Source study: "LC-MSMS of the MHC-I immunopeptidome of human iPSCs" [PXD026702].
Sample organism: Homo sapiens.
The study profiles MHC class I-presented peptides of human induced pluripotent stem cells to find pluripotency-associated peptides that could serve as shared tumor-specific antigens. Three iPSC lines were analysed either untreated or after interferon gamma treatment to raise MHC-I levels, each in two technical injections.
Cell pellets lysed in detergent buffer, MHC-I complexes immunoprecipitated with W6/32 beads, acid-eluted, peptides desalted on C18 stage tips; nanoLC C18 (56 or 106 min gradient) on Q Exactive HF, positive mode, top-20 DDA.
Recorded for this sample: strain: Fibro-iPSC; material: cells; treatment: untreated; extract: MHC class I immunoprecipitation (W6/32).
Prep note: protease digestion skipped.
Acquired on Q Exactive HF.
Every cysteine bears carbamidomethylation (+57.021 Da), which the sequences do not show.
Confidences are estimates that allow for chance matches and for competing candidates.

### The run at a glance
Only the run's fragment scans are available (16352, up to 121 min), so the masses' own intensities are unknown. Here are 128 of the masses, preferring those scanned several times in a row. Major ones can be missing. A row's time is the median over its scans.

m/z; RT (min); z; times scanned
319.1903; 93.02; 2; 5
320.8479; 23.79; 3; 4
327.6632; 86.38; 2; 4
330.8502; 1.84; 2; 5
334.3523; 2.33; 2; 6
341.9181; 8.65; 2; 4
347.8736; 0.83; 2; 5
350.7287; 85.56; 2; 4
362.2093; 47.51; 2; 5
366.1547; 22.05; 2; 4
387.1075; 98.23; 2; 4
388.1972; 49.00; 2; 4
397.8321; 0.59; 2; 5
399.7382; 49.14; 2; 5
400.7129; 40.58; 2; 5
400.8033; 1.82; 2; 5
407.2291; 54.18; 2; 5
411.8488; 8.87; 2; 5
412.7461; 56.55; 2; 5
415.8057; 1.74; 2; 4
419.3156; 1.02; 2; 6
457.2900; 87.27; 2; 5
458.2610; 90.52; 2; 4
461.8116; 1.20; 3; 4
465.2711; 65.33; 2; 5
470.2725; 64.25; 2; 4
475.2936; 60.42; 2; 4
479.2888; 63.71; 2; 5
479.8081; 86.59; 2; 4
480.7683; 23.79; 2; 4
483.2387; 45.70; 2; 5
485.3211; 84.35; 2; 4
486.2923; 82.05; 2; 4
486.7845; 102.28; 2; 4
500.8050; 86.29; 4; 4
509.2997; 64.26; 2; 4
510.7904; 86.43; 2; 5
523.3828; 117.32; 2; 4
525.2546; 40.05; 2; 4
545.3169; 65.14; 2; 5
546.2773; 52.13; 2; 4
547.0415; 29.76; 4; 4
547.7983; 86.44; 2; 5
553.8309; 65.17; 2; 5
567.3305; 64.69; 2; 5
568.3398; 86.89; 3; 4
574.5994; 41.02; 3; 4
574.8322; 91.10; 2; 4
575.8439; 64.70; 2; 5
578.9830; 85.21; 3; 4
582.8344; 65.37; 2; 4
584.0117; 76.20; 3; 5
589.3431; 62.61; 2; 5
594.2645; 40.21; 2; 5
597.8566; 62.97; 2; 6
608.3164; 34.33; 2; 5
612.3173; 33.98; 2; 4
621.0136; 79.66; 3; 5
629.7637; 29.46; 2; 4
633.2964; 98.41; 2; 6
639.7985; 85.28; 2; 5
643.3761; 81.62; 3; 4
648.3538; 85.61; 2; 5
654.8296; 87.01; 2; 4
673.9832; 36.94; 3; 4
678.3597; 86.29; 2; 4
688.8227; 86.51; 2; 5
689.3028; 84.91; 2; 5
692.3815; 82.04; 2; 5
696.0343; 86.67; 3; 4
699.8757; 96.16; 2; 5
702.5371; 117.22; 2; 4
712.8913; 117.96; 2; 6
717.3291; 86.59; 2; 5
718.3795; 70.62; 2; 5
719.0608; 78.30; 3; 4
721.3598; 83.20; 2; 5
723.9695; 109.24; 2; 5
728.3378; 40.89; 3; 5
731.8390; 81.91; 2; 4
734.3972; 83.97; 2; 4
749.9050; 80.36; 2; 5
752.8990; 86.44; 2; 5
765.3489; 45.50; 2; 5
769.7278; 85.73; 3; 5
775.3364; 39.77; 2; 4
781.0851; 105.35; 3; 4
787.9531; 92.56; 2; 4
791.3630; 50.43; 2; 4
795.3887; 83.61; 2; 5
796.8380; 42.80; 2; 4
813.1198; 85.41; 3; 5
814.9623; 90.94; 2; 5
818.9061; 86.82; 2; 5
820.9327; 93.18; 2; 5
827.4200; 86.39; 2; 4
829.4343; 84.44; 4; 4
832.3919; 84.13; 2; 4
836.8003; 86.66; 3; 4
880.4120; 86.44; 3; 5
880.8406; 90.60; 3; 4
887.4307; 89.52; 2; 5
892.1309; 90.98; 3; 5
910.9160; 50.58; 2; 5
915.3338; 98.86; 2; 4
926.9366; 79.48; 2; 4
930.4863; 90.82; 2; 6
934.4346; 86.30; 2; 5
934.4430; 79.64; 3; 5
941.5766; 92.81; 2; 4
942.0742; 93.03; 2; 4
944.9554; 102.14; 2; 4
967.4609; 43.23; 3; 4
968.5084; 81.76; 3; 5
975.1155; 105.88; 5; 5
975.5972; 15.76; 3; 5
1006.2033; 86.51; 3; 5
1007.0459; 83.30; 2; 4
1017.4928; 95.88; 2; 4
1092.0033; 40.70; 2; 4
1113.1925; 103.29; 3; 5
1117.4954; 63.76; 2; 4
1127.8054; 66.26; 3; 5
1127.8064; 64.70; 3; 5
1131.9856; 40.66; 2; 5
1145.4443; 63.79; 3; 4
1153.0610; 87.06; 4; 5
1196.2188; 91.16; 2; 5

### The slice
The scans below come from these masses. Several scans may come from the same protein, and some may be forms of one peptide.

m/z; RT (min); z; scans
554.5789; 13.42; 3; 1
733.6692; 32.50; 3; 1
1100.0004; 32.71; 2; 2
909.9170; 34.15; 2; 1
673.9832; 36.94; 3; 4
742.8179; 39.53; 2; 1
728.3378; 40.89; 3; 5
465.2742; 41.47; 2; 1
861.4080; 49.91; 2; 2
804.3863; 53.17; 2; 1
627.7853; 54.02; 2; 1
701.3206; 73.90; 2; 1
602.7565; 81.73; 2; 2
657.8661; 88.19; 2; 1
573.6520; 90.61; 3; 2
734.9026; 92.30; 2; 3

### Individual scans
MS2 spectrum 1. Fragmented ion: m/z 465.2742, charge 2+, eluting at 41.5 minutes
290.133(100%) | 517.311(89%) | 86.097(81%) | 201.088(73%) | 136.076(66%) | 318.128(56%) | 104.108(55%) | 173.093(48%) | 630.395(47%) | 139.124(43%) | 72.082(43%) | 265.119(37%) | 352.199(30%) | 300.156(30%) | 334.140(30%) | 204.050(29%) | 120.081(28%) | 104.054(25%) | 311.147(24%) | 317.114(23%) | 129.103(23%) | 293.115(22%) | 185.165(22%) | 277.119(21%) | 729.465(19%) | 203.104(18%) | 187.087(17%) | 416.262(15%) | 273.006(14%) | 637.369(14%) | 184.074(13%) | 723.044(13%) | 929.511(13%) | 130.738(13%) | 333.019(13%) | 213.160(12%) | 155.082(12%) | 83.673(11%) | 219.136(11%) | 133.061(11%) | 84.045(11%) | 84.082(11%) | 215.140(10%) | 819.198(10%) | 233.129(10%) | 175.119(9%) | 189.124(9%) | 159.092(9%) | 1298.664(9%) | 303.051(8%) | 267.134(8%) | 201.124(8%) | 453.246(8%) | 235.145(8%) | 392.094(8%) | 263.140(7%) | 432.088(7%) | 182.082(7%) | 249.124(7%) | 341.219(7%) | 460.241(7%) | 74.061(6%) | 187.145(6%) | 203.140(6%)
Ions assigned: y5 (517.31), Imm-L/I (86.10), b2 (201.09), a2 (173.09), y6 (630.40), Imm-V (72.08), b3 (300.16), y7 (729.47), y4 (416.26), Imm-E-H2O (84.05), y1 (175.12), Imm-T (74.06)
Likeliest peptide: AEVITAAVR
Reliability: secure, 99%

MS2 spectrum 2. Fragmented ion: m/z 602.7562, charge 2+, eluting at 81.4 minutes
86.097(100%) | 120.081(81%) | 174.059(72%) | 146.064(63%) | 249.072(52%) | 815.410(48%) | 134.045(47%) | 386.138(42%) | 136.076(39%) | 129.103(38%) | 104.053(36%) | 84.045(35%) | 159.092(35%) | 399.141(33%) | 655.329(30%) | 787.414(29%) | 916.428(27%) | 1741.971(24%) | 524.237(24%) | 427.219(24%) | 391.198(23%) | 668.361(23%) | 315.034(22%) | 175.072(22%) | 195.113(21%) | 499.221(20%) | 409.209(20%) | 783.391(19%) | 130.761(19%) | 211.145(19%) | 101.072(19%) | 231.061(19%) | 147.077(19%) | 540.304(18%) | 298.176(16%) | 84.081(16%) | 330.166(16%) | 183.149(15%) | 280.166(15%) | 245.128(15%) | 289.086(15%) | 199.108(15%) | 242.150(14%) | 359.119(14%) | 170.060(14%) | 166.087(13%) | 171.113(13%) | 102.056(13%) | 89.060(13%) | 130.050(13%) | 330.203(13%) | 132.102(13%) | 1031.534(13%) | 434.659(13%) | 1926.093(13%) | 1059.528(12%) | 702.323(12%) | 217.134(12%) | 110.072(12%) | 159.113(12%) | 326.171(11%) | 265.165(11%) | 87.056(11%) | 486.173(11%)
Ions assigned: Imm-L/I (86.10), b1 (174.06), a1 (146.06), y2 (249.07), y1 (134.05), b3 (386.14), Imm-M (104.05), Imm-E-H2O (84.05), y8 (916.43), internal PLSE (427.22), internal PLSELQ (668.36), b4 (499.22), Imm-Q (101.07), y2-H2O (231.06), internal PLSEL (540.30), internal PLS (298.18), internal LSE (330.17), internal PLS-H2O (280.17), b2 (289.09), y3-H2O (359.12), Imm-E (102.06), internal DPL (326.17)
Likeliest peptide: (ac)-MDPLSELQDD
Reliability: secure, 99%

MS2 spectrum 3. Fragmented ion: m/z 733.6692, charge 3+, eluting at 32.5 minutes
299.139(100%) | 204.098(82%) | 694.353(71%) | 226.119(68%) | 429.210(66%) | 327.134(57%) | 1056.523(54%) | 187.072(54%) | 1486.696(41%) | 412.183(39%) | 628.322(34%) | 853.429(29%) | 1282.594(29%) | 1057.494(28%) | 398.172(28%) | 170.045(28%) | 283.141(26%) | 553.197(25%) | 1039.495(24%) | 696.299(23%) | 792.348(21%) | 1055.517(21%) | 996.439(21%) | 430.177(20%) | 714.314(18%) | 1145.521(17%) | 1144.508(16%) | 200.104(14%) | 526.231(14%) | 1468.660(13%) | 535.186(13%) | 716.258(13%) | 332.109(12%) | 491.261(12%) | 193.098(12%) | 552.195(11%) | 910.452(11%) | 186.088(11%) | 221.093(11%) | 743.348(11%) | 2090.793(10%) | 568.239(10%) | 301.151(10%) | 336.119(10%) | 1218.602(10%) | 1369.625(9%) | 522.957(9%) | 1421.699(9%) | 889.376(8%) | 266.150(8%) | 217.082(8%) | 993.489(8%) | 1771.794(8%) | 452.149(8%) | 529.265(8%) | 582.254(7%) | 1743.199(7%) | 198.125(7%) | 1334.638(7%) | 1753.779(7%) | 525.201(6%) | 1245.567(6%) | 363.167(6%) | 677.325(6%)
Ions assigned: a2 (299.14), y2 (204.10), y7 (694.35), internal PQ (226.12), y4 (429.21), b2 (327.13), y10 (1056.52), y2-NH3 (187.07), y4-NH3 (412.18), internal PQHPPA (628.32), b3 (398.17), internal PQG (283.14), y10-NH3 (1039.50), b6-H2O (696.30), b9 (996.44), internal PQGM(ox) (430.18), b6 (714.31), internal AQ (200.10), b4 (526.23), y14-NH3 (1468.66), internal PPAPQ (491.26), y2-H2O (186.09), y14++ (743.35), internal AQT (301.15), y14-CH4SO (1421.70), internal PPA (266.15), internal PQ-CO (198.13), b16-NH3 (1753.78), internal YAQ (363.17), y7-NH3 (677.33)
Likeliest peptide: YYAQTSPQGM(ox)PQHPPAPQGQ
Reliability: probable, 90%

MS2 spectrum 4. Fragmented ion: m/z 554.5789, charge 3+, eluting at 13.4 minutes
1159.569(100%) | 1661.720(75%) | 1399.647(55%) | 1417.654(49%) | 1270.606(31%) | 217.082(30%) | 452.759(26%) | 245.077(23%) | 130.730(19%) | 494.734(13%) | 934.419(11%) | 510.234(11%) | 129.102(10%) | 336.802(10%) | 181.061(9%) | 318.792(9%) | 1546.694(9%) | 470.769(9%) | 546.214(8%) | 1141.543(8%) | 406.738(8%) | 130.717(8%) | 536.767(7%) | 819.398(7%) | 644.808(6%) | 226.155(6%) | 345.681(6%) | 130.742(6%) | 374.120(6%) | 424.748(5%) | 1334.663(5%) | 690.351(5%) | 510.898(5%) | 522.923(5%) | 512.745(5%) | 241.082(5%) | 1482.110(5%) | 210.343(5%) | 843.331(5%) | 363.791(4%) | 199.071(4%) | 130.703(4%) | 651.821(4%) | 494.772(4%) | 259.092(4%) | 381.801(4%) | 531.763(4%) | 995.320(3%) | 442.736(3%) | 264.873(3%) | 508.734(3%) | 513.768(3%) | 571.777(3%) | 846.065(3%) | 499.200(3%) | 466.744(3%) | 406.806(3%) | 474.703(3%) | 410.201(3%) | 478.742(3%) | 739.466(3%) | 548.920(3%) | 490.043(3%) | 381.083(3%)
Ions assigned: y10 (1159.57), precursor (1661.72), y12-H2O (1399.65), y12 (1417.65), y11-H2O (1270.61), a2 (217.08), b2 (245.08), y8 (934.42), y13 (1546.69), y7 (819.40), y11++ (644.81), internal PK (226.16), y6++ (345.68), b3 (374.12), y6 (690.35), internal EE-H2O (241.08), b7 (843.33), internal EE (259.09), y9++ (531.76), y10-NH3++ (571.78), y7++ (410.20)
Likeliest peptide: DEEEPKDESARKND
Reliability: secure, 99%

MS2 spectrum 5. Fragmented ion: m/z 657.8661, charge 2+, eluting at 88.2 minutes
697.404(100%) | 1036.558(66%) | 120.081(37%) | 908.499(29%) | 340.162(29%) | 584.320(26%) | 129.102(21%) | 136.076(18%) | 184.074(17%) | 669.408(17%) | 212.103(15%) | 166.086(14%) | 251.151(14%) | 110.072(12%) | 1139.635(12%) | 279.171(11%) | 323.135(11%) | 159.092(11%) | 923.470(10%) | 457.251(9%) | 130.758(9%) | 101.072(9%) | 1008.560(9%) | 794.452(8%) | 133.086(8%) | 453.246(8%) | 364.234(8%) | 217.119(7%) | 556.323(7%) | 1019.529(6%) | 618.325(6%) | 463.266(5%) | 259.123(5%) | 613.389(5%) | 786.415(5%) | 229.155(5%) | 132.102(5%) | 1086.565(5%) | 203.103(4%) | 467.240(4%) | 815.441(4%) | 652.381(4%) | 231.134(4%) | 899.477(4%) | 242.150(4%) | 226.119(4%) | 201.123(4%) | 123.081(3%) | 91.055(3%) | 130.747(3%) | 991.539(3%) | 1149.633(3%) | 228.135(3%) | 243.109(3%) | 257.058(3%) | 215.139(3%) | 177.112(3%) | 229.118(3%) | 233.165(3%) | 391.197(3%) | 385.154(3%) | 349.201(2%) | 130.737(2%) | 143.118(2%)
Ions assigned: b6 (697.40), b9 (1036.56), Imm-F (120.08), b8 (908.50), internal PNQ (340.16), b5 (584.32), Imm-Y (136.08), a6 (669.41), internal PN (212.10), y1 (166.09), b2 (251.15), Imm-H (110.07), y2 (279.17), Imm-Q (101.07), a9 (1008.56), b7 (794.45), internal LPNQ (453.25), b3 (364.23), a5 (556.32), b9-NH3 (1019.53), y5 (618.33), internal QL (242.15), b10 (1149.63), internal NQ (243.11), b6++ (349.20)
Likeliest peptide: LHLGYLPNQLF
Reliability: secure, 99%

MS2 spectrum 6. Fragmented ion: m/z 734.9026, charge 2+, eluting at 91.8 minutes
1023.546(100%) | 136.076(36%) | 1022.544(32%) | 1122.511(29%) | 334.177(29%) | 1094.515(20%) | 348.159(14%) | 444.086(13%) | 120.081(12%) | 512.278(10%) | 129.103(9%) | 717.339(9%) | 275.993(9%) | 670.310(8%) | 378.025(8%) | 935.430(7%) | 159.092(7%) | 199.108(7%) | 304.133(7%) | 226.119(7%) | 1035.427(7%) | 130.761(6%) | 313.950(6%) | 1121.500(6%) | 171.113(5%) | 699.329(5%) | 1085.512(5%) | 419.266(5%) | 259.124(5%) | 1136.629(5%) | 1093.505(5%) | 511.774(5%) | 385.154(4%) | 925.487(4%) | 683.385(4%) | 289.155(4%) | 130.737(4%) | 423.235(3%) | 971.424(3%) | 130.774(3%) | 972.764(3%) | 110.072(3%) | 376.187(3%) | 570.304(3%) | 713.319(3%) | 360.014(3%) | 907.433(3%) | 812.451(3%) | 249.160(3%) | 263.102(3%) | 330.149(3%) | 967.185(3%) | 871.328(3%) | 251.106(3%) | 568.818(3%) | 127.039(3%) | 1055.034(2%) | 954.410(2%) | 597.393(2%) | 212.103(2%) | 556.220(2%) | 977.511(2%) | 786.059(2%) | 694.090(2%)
Ions assigned: Imm-Y (136.08), y8 (1022.54), b3 (334.18), Imm-F (120.08), b2 (171.11), y8++ (511.77), y7 (925.49), y5 (683.39), y3 (423.24), y4 (570.30)
Likeliest peptide: LGYLPNQLFRTF
Reliability: secure, 99%

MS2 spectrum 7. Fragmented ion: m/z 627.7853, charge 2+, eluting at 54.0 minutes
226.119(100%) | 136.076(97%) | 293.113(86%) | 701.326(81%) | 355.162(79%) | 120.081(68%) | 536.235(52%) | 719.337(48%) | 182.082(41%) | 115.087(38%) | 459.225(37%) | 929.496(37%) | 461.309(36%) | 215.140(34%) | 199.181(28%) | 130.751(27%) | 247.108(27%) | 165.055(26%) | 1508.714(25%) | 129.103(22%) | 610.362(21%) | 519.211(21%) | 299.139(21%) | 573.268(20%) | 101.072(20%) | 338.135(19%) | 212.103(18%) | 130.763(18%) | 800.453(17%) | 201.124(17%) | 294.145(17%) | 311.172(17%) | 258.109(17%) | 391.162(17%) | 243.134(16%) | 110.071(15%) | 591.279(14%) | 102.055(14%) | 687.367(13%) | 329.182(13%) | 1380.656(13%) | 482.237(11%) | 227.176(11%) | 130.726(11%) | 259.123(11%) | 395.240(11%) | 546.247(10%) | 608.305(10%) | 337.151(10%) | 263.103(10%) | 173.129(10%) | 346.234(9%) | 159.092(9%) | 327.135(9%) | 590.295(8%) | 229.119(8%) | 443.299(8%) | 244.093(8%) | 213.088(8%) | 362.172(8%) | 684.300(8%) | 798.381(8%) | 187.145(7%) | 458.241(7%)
Ions assigned: internal QP (226.12), Imm-Y (136.08), y2-H2O (293.11), b6-H2O (701.33), internal PQE (355.16), Imm-F (120.08), y4 (536.24), b6 (719.34), y1 (182.08), b4-NH3 (459.23), y4-NH3 (519.21), b5-H2O (573.27), a1 (101.07), b2-H2O (212.10), internal TV (201.12), b3-H2O (311.17), internal QE (258.11), internal FDQ (391.16), b5 (591.28), Imm-E (102.06), b3 (329.18), internal PQE-H2O (337.15), internal FD (263.10), internal TV-CO (173.13), internal DQ (244.09), b2-NH3 (213.09), internal VFD (362.17), b7-H2O (798.38), b4-H2O (458.24)
Likeliest peptide: QTVFDQPQEY
Reliability: probable, 90%

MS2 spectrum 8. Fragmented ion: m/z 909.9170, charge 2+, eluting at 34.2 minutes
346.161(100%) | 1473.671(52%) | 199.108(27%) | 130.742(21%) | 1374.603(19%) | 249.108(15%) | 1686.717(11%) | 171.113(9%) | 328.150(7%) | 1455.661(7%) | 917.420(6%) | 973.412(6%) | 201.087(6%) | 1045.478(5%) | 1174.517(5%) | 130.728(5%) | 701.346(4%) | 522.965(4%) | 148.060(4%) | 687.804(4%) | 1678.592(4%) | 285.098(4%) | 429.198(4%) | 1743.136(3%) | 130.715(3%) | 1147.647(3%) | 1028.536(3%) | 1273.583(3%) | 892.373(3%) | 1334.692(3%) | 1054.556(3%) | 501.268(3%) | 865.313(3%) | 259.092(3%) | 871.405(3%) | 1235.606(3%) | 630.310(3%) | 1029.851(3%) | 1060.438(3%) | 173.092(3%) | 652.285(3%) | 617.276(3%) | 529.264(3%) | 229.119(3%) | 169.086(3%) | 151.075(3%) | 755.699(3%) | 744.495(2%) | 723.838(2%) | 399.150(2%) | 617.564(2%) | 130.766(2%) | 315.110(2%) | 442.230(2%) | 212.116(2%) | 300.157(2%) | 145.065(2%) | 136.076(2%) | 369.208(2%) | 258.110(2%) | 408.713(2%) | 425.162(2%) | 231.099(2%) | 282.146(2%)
Ions assigned: y3 (346.16), b14 (1473.67), internal PT (199.11), b13 (1374.60), y2 (249.11), internal AV (171.11), y3-H2O (328.15), b14-H2O (1455.66), b9 (973.41), b2 (201.09), y1 (148.06), b13++ (687.80), b4 (429.20), b10 (1060.44), a2 (173.09), b12++ (652.29), internal EV (229.12), b3 (300.16), internal EQ (258.11), y2-H2O (231.10), b3-H2O (282.15)
Likeliest peptide: AEVEQTDAESKDAVPTE
Reliability: secure, 99%

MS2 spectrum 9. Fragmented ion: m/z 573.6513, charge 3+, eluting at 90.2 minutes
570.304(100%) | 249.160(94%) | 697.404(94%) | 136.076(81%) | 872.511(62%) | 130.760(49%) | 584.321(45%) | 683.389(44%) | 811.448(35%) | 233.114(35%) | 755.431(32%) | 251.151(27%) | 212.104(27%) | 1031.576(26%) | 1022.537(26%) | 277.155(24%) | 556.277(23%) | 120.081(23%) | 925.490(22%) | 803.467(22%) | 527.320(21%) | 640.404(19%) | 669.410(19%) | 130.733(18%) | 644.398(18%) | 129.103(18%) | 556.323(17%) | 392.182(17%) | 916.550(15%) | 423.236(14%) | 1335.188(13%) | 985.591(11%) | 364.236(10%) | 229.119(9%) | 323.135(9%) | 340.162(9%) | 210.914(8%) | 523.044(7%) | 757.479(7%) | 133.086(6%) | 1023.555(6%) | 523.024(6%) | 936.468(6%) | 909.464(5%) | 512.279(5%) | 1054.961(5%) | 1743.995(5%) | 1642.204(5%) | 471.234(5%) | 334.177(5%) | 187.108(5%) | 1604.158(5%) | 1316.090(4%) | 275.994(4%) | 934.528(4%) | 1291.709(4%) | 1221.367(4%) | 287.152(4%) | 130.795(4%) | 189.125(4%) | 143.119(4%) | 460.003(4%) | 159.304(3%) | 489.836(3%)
Relative to scan 6, this peptide measures about 250.14 Da heavier. The peaks in common include that scan's y3, y4, y5, y7 and y8. Shifted by that mass: scan 6's b3 to 584.32 (b5 here).
Ions assigned: y4 (570.30), internal YL-CO (249.16), b6 (697.40), Imm-Y (136.08), b5 (584.32), y5 (683.39), y6 (811.45), b2 (251.15), internal PN (212.10), y8 (1022.54), internal YL (277.16), Imm-F (120.08), y7 (925.49), a6 (669.41), a5 (556.32), y3 (423.24), b3 (364.24), internal PNQ (340.16), internal HLGY (471.23), internal LGY (334.18)
Likeliest peptide: LHLGYLPNQLFRTF
Reliability: secure, 99%

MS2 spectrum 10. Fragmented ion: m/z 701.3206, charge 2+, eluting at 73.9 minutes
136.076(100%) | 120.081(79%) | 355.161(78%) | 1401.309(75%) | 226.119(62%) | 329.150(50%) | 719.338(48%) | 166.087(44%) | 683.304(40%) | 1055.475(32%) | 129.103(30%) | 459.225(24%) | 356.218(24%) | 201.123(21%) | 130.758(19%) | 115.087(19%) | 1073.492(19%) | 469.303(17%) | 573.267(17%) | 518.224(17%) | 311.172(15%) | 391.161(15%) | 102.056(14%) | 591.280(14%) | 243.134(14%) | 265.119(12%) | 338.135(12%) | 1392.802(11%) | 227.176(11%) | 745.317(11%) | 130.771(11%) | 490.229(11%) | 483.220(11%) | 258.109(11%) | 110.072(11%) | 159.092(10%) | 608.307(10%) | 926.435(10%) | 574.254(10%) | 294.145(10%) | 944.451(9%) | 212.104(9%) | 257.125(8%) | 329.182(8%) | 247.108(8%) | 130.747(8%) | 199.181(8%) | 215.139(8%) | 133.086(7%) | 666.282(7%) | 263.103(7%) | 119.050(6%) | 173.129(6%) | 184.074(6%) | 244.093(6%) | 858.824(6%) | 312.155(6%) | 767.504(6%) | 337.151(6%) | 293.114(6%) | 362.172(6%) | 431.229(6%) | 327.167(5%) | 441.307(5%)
Against scan 7, the neutral mass is about 147.07 Da heavier. Shared peaks include scan 7's b3, b5 and b6. Moved by the same mass: scan 7's y1 to 329.15 (y2 here), y4 to 683.30 (y5 here).
Ions assigned: Imm-Y (136.08), Imm-F (120.08), internal PQE (355.16), internal QP (226.12), y2 (329.15), b6 (719.34), y1 (166.09), y5 (683.30), b9-H2O (1055.48), b4-NH3 (459.23), internal TV (201.12), b9 (1073.49), b5-H2O (573.27), internal PQEY (518.22), b3-H2O (311.17), internal FDQ (391.16), Imm-E (102.06), b5 (591.28), internal EY-CO (265.12), internal VFDQ (490.23), internal QPQE (483.22), internal QE (258.11), b8-H2O (926.44), b5-NH3 (574.25), b8 (944.45), b2-H2O (212.10), b3 (329.18), y5-NH3 (666.28), internal FD (263.10), internal TV-CO (173.13), internal DQ (244.09), b3-NH3 (312.16), internal PQE-H2O (337.15), internal EY (293.11), internal VFD (362.17)
Likeliest peptide: QTVFDQPQEYF
Reliability: secure, 99%

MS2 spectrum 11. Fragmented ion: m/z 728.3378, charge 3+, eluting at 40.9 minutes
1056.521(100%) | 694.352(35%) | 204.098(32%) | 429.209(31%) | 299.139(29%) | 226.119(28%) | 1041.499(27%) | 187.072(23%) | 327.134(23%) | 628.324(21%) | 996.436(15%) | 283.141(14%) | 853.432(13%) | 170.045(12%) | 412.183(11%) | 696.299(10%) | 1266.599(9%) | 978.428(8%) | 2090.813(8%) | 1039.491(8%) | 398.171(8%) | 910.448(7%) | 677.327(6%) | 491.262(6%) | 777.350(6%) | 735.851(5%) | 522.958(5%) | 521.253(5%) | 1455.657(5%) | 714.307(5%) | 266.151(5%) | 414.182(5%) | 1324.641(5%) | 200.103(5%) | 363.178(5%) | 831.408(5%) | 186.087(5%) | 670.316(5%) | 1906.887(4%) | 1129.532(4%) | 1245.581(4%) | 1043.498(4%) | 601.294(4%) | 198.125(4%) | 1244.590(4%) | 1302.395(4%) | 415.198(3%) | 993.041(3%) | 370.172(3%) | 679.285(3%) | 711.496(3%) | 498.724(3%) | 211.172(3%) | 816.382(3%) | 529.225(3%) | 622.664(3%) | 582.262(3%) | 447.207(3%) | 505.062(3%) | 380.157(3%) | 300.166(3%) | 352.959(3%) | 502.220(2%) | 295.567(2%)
Compared with scan 3, this peptide measures about 15.99 Da lighter. Shared peaks include that scan's b2, b3, b6, b9, y2, y4, y7 and y10.
Ions assigned: y10 (1056.52), y7 (694.35), y2 (204.10), y4 (429.21), a2 (299.14), internal PQ (226.12), y2-NH3 (187.07), b2 (327.13), internal PQHPPA (628.32), b9 (996.44), internal PQG (283.14), y4-NH3 (412.18), b6-H2O (696.30), b9-H2O (978.43), y10-NH3 (1039.49), b3 (398.17), y7-NH3 (677.33), internal PPAPQ (491.26), b6 (714.31), internal PPA (266.15), internal PQGM (414.18), internal AQ (200.10), internal PQH (363.18), y8 (831.41), y2-H2O (186.09), internal PQ-CO (198.13), y12 (1244.59), a3 (370.17), b3-H2O (380.16)
Likeliest peptide: YYAQTSPQGMPQHPPAPQGQ
Reliability: secure, 99%

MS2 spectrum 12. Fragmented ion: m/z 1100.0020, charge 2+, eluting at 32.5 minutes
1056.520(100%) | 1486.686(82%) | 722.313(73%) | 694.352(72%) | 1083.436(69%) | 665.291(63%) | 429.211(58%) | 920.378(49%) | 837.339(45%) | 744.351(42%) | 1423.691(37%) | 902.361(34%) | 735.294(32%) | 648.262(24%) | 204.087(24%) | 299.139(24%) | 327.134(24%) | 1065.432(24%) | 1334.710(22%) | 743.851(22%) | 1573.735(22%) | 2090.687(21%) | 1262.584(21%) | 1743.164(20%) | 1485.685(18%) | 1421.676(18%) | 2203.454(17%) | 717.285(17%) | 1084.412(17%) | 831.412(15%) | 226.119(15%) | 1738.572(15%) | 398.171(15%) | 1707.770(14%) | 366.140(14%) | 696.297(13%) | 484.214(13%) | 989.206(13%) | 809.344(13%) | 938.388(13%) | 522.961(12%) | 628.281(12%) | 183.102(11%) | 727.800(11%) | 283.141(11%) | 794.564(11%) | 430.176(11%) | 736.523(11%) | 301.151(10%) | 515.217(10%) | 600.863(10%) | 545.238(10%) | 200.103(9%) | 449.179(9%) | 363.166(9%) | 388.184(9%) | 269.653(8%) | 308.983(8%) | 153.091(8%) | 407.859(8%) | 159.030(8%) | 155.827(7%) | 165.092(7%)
The same neutral mass as scan 3, in a different charge state and at about the same time. Recurring here: that scan's b2, b3, y4, y7 and y10.
Ions assigned: y10 (1056.52), y7 (694.35), y4 (429.21), a2 (299.14), b2 (327.13), y14 (1485.69), y8 (831.41), b3 (398.17), b6-H2O (696.30), internal PQG (283.14), internal PQGM(ox) (430.18), internal AQT (301.15), internal YAQ (363.17), internal AQTS (388.18)
Likeliest peptide: YYAQTSPQGM(ox)PQHPPAPQGQ
Reliability: probable, 90%

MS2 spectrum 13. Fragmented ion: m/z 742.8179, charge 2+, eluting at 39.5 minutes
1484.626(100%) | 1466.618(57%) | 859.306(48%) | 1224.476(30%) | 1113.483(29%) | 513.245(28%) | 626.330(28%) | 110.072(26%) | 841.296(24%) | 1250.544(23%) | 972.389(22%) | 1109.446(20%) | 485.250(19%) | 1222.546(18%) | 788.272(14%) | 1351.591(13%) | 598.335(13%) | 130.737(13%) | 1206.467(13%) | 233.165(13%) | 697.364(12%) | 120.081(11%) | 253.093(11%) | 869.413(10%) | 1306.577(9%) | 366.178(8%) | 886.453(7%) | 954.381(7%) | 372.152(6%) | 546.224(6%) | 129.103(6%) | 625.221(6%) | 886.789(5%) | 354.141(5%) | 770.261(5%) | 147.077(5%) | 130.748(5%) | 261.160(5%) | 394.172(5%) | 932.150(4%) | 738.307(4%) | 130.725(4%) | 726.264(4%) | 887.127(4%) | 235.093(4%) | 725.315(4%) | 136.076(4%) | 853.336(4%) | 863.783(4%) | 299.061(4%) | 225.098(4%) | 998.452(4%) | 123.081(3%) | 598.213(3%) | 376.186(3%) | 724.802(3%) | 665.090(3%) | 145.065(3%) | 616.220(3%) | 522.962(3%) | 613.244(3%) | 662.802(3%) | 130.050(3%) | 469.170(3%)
Ions assigned: precursor (1484.63), y8 (859.31), y11 (1224.48), b10 (1113.48), b4 (513.25), b5 (626.33), Imm-H (110.07), y8-H2O (841.30), b11 (1250.54), y9 (972.39), y10 (1109.45), a4 (485.25), a11 (1222.55), y7 (788.27), b12 (1351.59), a5 (598.34), y11-H2O (1206.47), a2 (233.17), b6 (697.36), Imm-F (120.08), internal DH (253.09), b8 (869.41), internal IDH (366.18), y9-H2O (954.38), y3 (372.15), y10-H2O++ (546.22), y3-H2O (354.14), y7-H2O (770.26), b2 (261.16), y2 (235.09), internal DH-CO (225.10), b9 (998.45), y5-H2O (598.21), b3 (376.19), y5 (616.22), y4-H2O (469.17)
Likeliest peptide: FIDHIAGDEDHTD
Reliability: secure, 99%

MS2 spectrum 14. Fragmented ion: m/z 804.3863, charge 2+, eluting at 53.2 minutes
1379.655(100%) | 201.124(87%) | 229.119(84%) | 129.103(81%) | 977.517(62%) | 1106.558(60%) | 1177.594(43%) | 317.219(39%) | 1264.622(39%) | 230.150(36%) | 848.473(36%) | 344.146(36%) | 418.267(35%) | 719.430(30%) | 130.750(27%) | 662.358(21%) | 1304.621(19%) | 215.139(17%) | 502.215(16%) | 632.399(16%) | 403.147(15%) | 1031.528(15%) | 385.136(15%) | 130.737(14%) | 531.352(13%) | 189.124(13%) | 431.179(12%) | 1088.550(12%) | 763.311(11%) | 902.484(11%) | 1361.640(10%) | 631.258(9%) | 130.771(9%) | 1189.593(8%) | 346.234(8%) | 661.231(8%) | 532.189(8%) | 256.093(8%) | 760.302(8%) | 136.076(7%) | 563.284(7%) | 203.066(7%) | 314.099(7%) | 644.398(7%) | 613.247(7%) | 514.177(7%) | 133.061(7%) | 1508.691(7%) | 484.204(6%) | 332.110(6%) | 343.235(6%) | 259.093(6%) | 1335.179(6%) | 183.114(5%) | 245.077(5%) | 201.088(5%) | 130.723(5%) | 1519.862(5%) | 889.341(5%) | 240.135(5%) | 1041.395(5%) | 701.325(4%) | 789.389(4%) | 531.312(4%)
Ions assigned: y13 (1379.66), a2 (201.12), b2 (229.12), y9 (977.52), y10 (1106.56), y11 (1177.59), y3 (317.22), y12 (1264.62), internal TK (230.15), y8 (848.47), b3 (344.15), y4 (418.27), y7 (719.43), internal TL (215.14), b5 (502.22), y6 (632.40), internal EDSA (403.15), y5 (531.35), y2 (189.12), b4 (431.18), y10-H2O (1088.55), y13-H2O (1361.64), b6 (631.26), b7 (760.30), internal DS (203.07), internal EDS-H2O (314.10), b6-H2O (613.25), y14 (1508.69), b5-H2O (484.20), internal EDS (332.11), internal LTK (343.24), internal EE (259.09), internal ED (245.08), internal AE (201.09), b8 (889.34), b13-H2O++ (701.33)
Likeliest peptide: VEDSAEEESTLTKLG
Reliability: secure, 99%

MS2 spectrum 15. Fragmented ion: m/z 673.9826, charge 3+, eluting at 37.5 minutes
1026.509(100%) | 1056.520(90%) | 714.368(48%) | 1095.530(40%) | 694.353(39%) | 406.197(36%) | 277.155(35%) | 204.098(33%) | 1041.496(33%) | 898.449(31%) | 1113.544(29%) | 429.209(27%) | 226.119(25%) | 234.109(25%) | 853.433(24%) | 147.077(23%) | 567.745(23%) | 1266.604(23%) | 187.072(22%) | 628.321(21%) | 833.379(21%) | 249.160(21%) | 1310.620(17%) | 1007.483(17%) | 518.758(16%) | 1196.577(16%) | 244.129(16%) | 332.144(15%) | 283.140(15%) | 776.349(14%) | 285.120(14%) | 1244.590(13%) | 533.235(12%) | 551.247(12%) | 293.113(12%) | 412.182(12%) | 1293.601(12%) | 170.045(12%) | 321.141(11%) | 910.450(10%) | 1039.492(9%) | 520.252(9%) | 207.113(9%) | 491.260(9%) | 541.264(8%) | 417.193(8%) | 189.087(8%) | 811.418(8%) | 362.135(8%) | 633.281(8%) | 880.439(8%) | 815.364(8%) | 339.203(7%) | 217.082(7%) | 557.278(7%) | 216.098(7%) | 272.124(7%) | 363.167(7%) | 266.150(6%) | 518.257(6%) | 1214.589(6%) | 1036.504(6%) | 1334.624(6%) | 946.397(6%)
Compared with scan 11, this peptide measures about 163.07 Da lighter. Recurring here: scan 11's y2, y4, y7, y10 and y12. Shifted by that mass: that scan's b6 to 551.25 (b5 here), b9 to 833.38 (b8 here).
Ions assigned: y10 (1056.52), y7 (694.35), y2 (204.10), y4 (429.21), y1 (147.08), y2-NH3 (187.07), internal PQHPPA (628.32), b8 (833.38), internal PQG (283.14), y12 (1244.59), b5-H2O (533.24), b5 (551.25), y4-NH3 (412.18), y10-NH3 (1039.49), y10-NH3++ (520.25), a2 (207.11), internal PPAPQ (491.26), b8-H2O (815.36), b3 (363.17), internal PPA (266.15)
Likeliest peptide: YAQTSPQGMPQHPPAPQGQ
Reliability: secure, 99%

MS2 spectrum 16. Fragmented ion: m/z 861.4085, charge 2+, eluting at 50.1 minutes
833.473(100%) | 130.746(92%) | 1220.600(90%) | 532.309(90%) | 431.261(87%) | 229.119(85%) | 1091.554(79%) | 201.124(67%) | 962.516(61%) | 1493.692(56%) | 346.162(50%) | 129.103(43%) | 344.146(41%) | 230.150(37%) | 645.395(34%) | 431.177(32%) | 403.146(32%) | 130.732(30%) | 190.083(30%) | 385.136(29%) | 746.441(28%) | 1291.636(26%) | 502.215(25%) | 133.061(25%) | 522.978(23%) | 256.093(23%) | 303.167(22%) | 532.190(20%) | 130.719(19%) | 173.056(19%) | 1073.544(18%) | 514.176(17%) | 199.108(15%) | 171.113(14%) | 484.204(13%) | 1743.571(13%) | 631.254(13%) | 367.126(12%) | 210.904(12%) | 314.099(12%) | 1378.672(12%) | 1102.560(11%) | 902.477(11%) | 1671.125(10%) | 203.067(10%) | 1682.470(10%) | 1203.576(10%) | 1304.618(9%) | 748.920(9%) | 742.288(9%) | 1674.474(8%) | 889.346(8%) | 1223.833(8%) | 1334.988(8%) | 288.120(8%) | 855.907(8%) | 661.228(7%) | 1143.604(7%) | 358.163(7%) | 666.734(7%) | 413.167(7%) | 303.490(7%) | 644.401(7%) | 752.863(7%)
Compared with scan 14, the neutral mass is about 114.04 Da heavier. Recurring here: that scan's b2, b3, b4, b5, b6 and b8. Moved by the same mass: that scan's y2 to 303.17 (y3 here), y3 to 431.26 (y4 here), y4 to 532.31 (y5 here), y5 to 645.40 (y6 here), y6 to 746.44 (y7 here).
Ions assigned: y8 (833.47), y11 (1220.60), y5 (532.31), y4 (431.26), b2 (229.12), y10 (1091.55), a2 (201.12), y9 (962.52), y14 (1493.69), b3 (344.15), internal TK (230.15), y6 (645.40), b4 (431.18), internal EDSA (403.15), y2 (190.08), y7 (746.44), y12 (1291.64), b5 (502.22), y1 (133.06), y3 (303.17), y2-NH3 (173.06), y10-H2O (1073.54), internal LG (171.11), b5-H2O (484.20), b6 (631.25), y13 (1378.67), internal DS (203.07), y11-NH3 (1203.58), b7-H2O (742.29), b8 (889.35), internal SAE (288.12), b4-H2O (413.17)
Likeliest peptide: VEDSAEEESTLTKLGN
Reliability: secure, 99%

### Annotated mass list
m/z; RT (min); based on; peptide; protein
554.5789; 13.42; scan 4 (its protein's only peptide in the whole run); DEEEPKDESARKND; PGRMC1 (rests on one peptide)
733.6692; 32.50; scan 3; YYAQTSPQGM(ox)PQHPPAPQGQ; FUBP1
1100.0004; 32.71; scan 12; YYAQTSPQGM(ox)PQHPPAPQGQ; FUBP1
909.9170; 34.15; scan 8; AEVEQTDAESKDAVPTE; AKAP8
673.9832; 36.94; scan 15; YAQTSPQGMPQHPPAPQGQ; FUBP1
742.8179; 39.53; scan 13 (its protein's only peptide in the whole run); FIDHIAGDEDHTD; KPNB1 (rests on one peptide)
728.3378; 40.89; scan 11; YYAQTSPQGMPQHPPAPQGQ; FUBP1
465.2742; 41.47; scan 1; AEVITAAVR; AKAP8
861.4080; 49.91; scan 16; VEDSAEEESTLTKLGN; HYOU1
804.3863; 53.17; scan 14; VEDSAEEESTLTKLG; HYOU1
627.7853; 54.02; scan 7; QTVFDQPQEY; DNAJA3
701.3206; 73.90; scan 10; QTVFDQPQEYF; DNAJA3
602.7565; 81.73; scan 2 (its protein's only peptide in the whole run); (ac)-MDPLSELQDD; ARHGAP1 (rests on one peptide)
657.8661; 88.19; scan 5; LHLGYLPNQLF; DDX1
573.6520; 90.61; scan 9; LHLGYLPNQLFRTF; DDX1
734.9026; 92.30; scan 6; LGYLPNQLFRTF; DDX1

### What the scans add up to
- Scans 1 and 8: 2 peptides of A-kinase anchor protein 8 (AKAP8, O43823). These scans cover residues 579-587 and 676-692 of its 692 residues.
- Scans 3, 11, 12 and 15: 2 peptides of Far upstream element-binding protein 1 (FUBP1, Q96AE4). These scans cover residues 625-644 of its 644 residues.
- Scans 5, 6 and 9: 3 peptides of ATP-dependent RNA helicase DDX1 (DDX1, Q92499). These scans cover residues 727-740 of its 740 residues.
- Scans 7 and 10: 2 peptides of DnaJ homolog subfamily A member 3, mitochondrial (DNAJA3, Q96EY1). These scans cover residues 202-212 of its 480 residues.
- Scans 14 and 16: 2 peptides of Hypoxia up-regulated protein 1 (HYOU1, Q9Y4L1). These scans cover residues 564-579 of its 999 residues.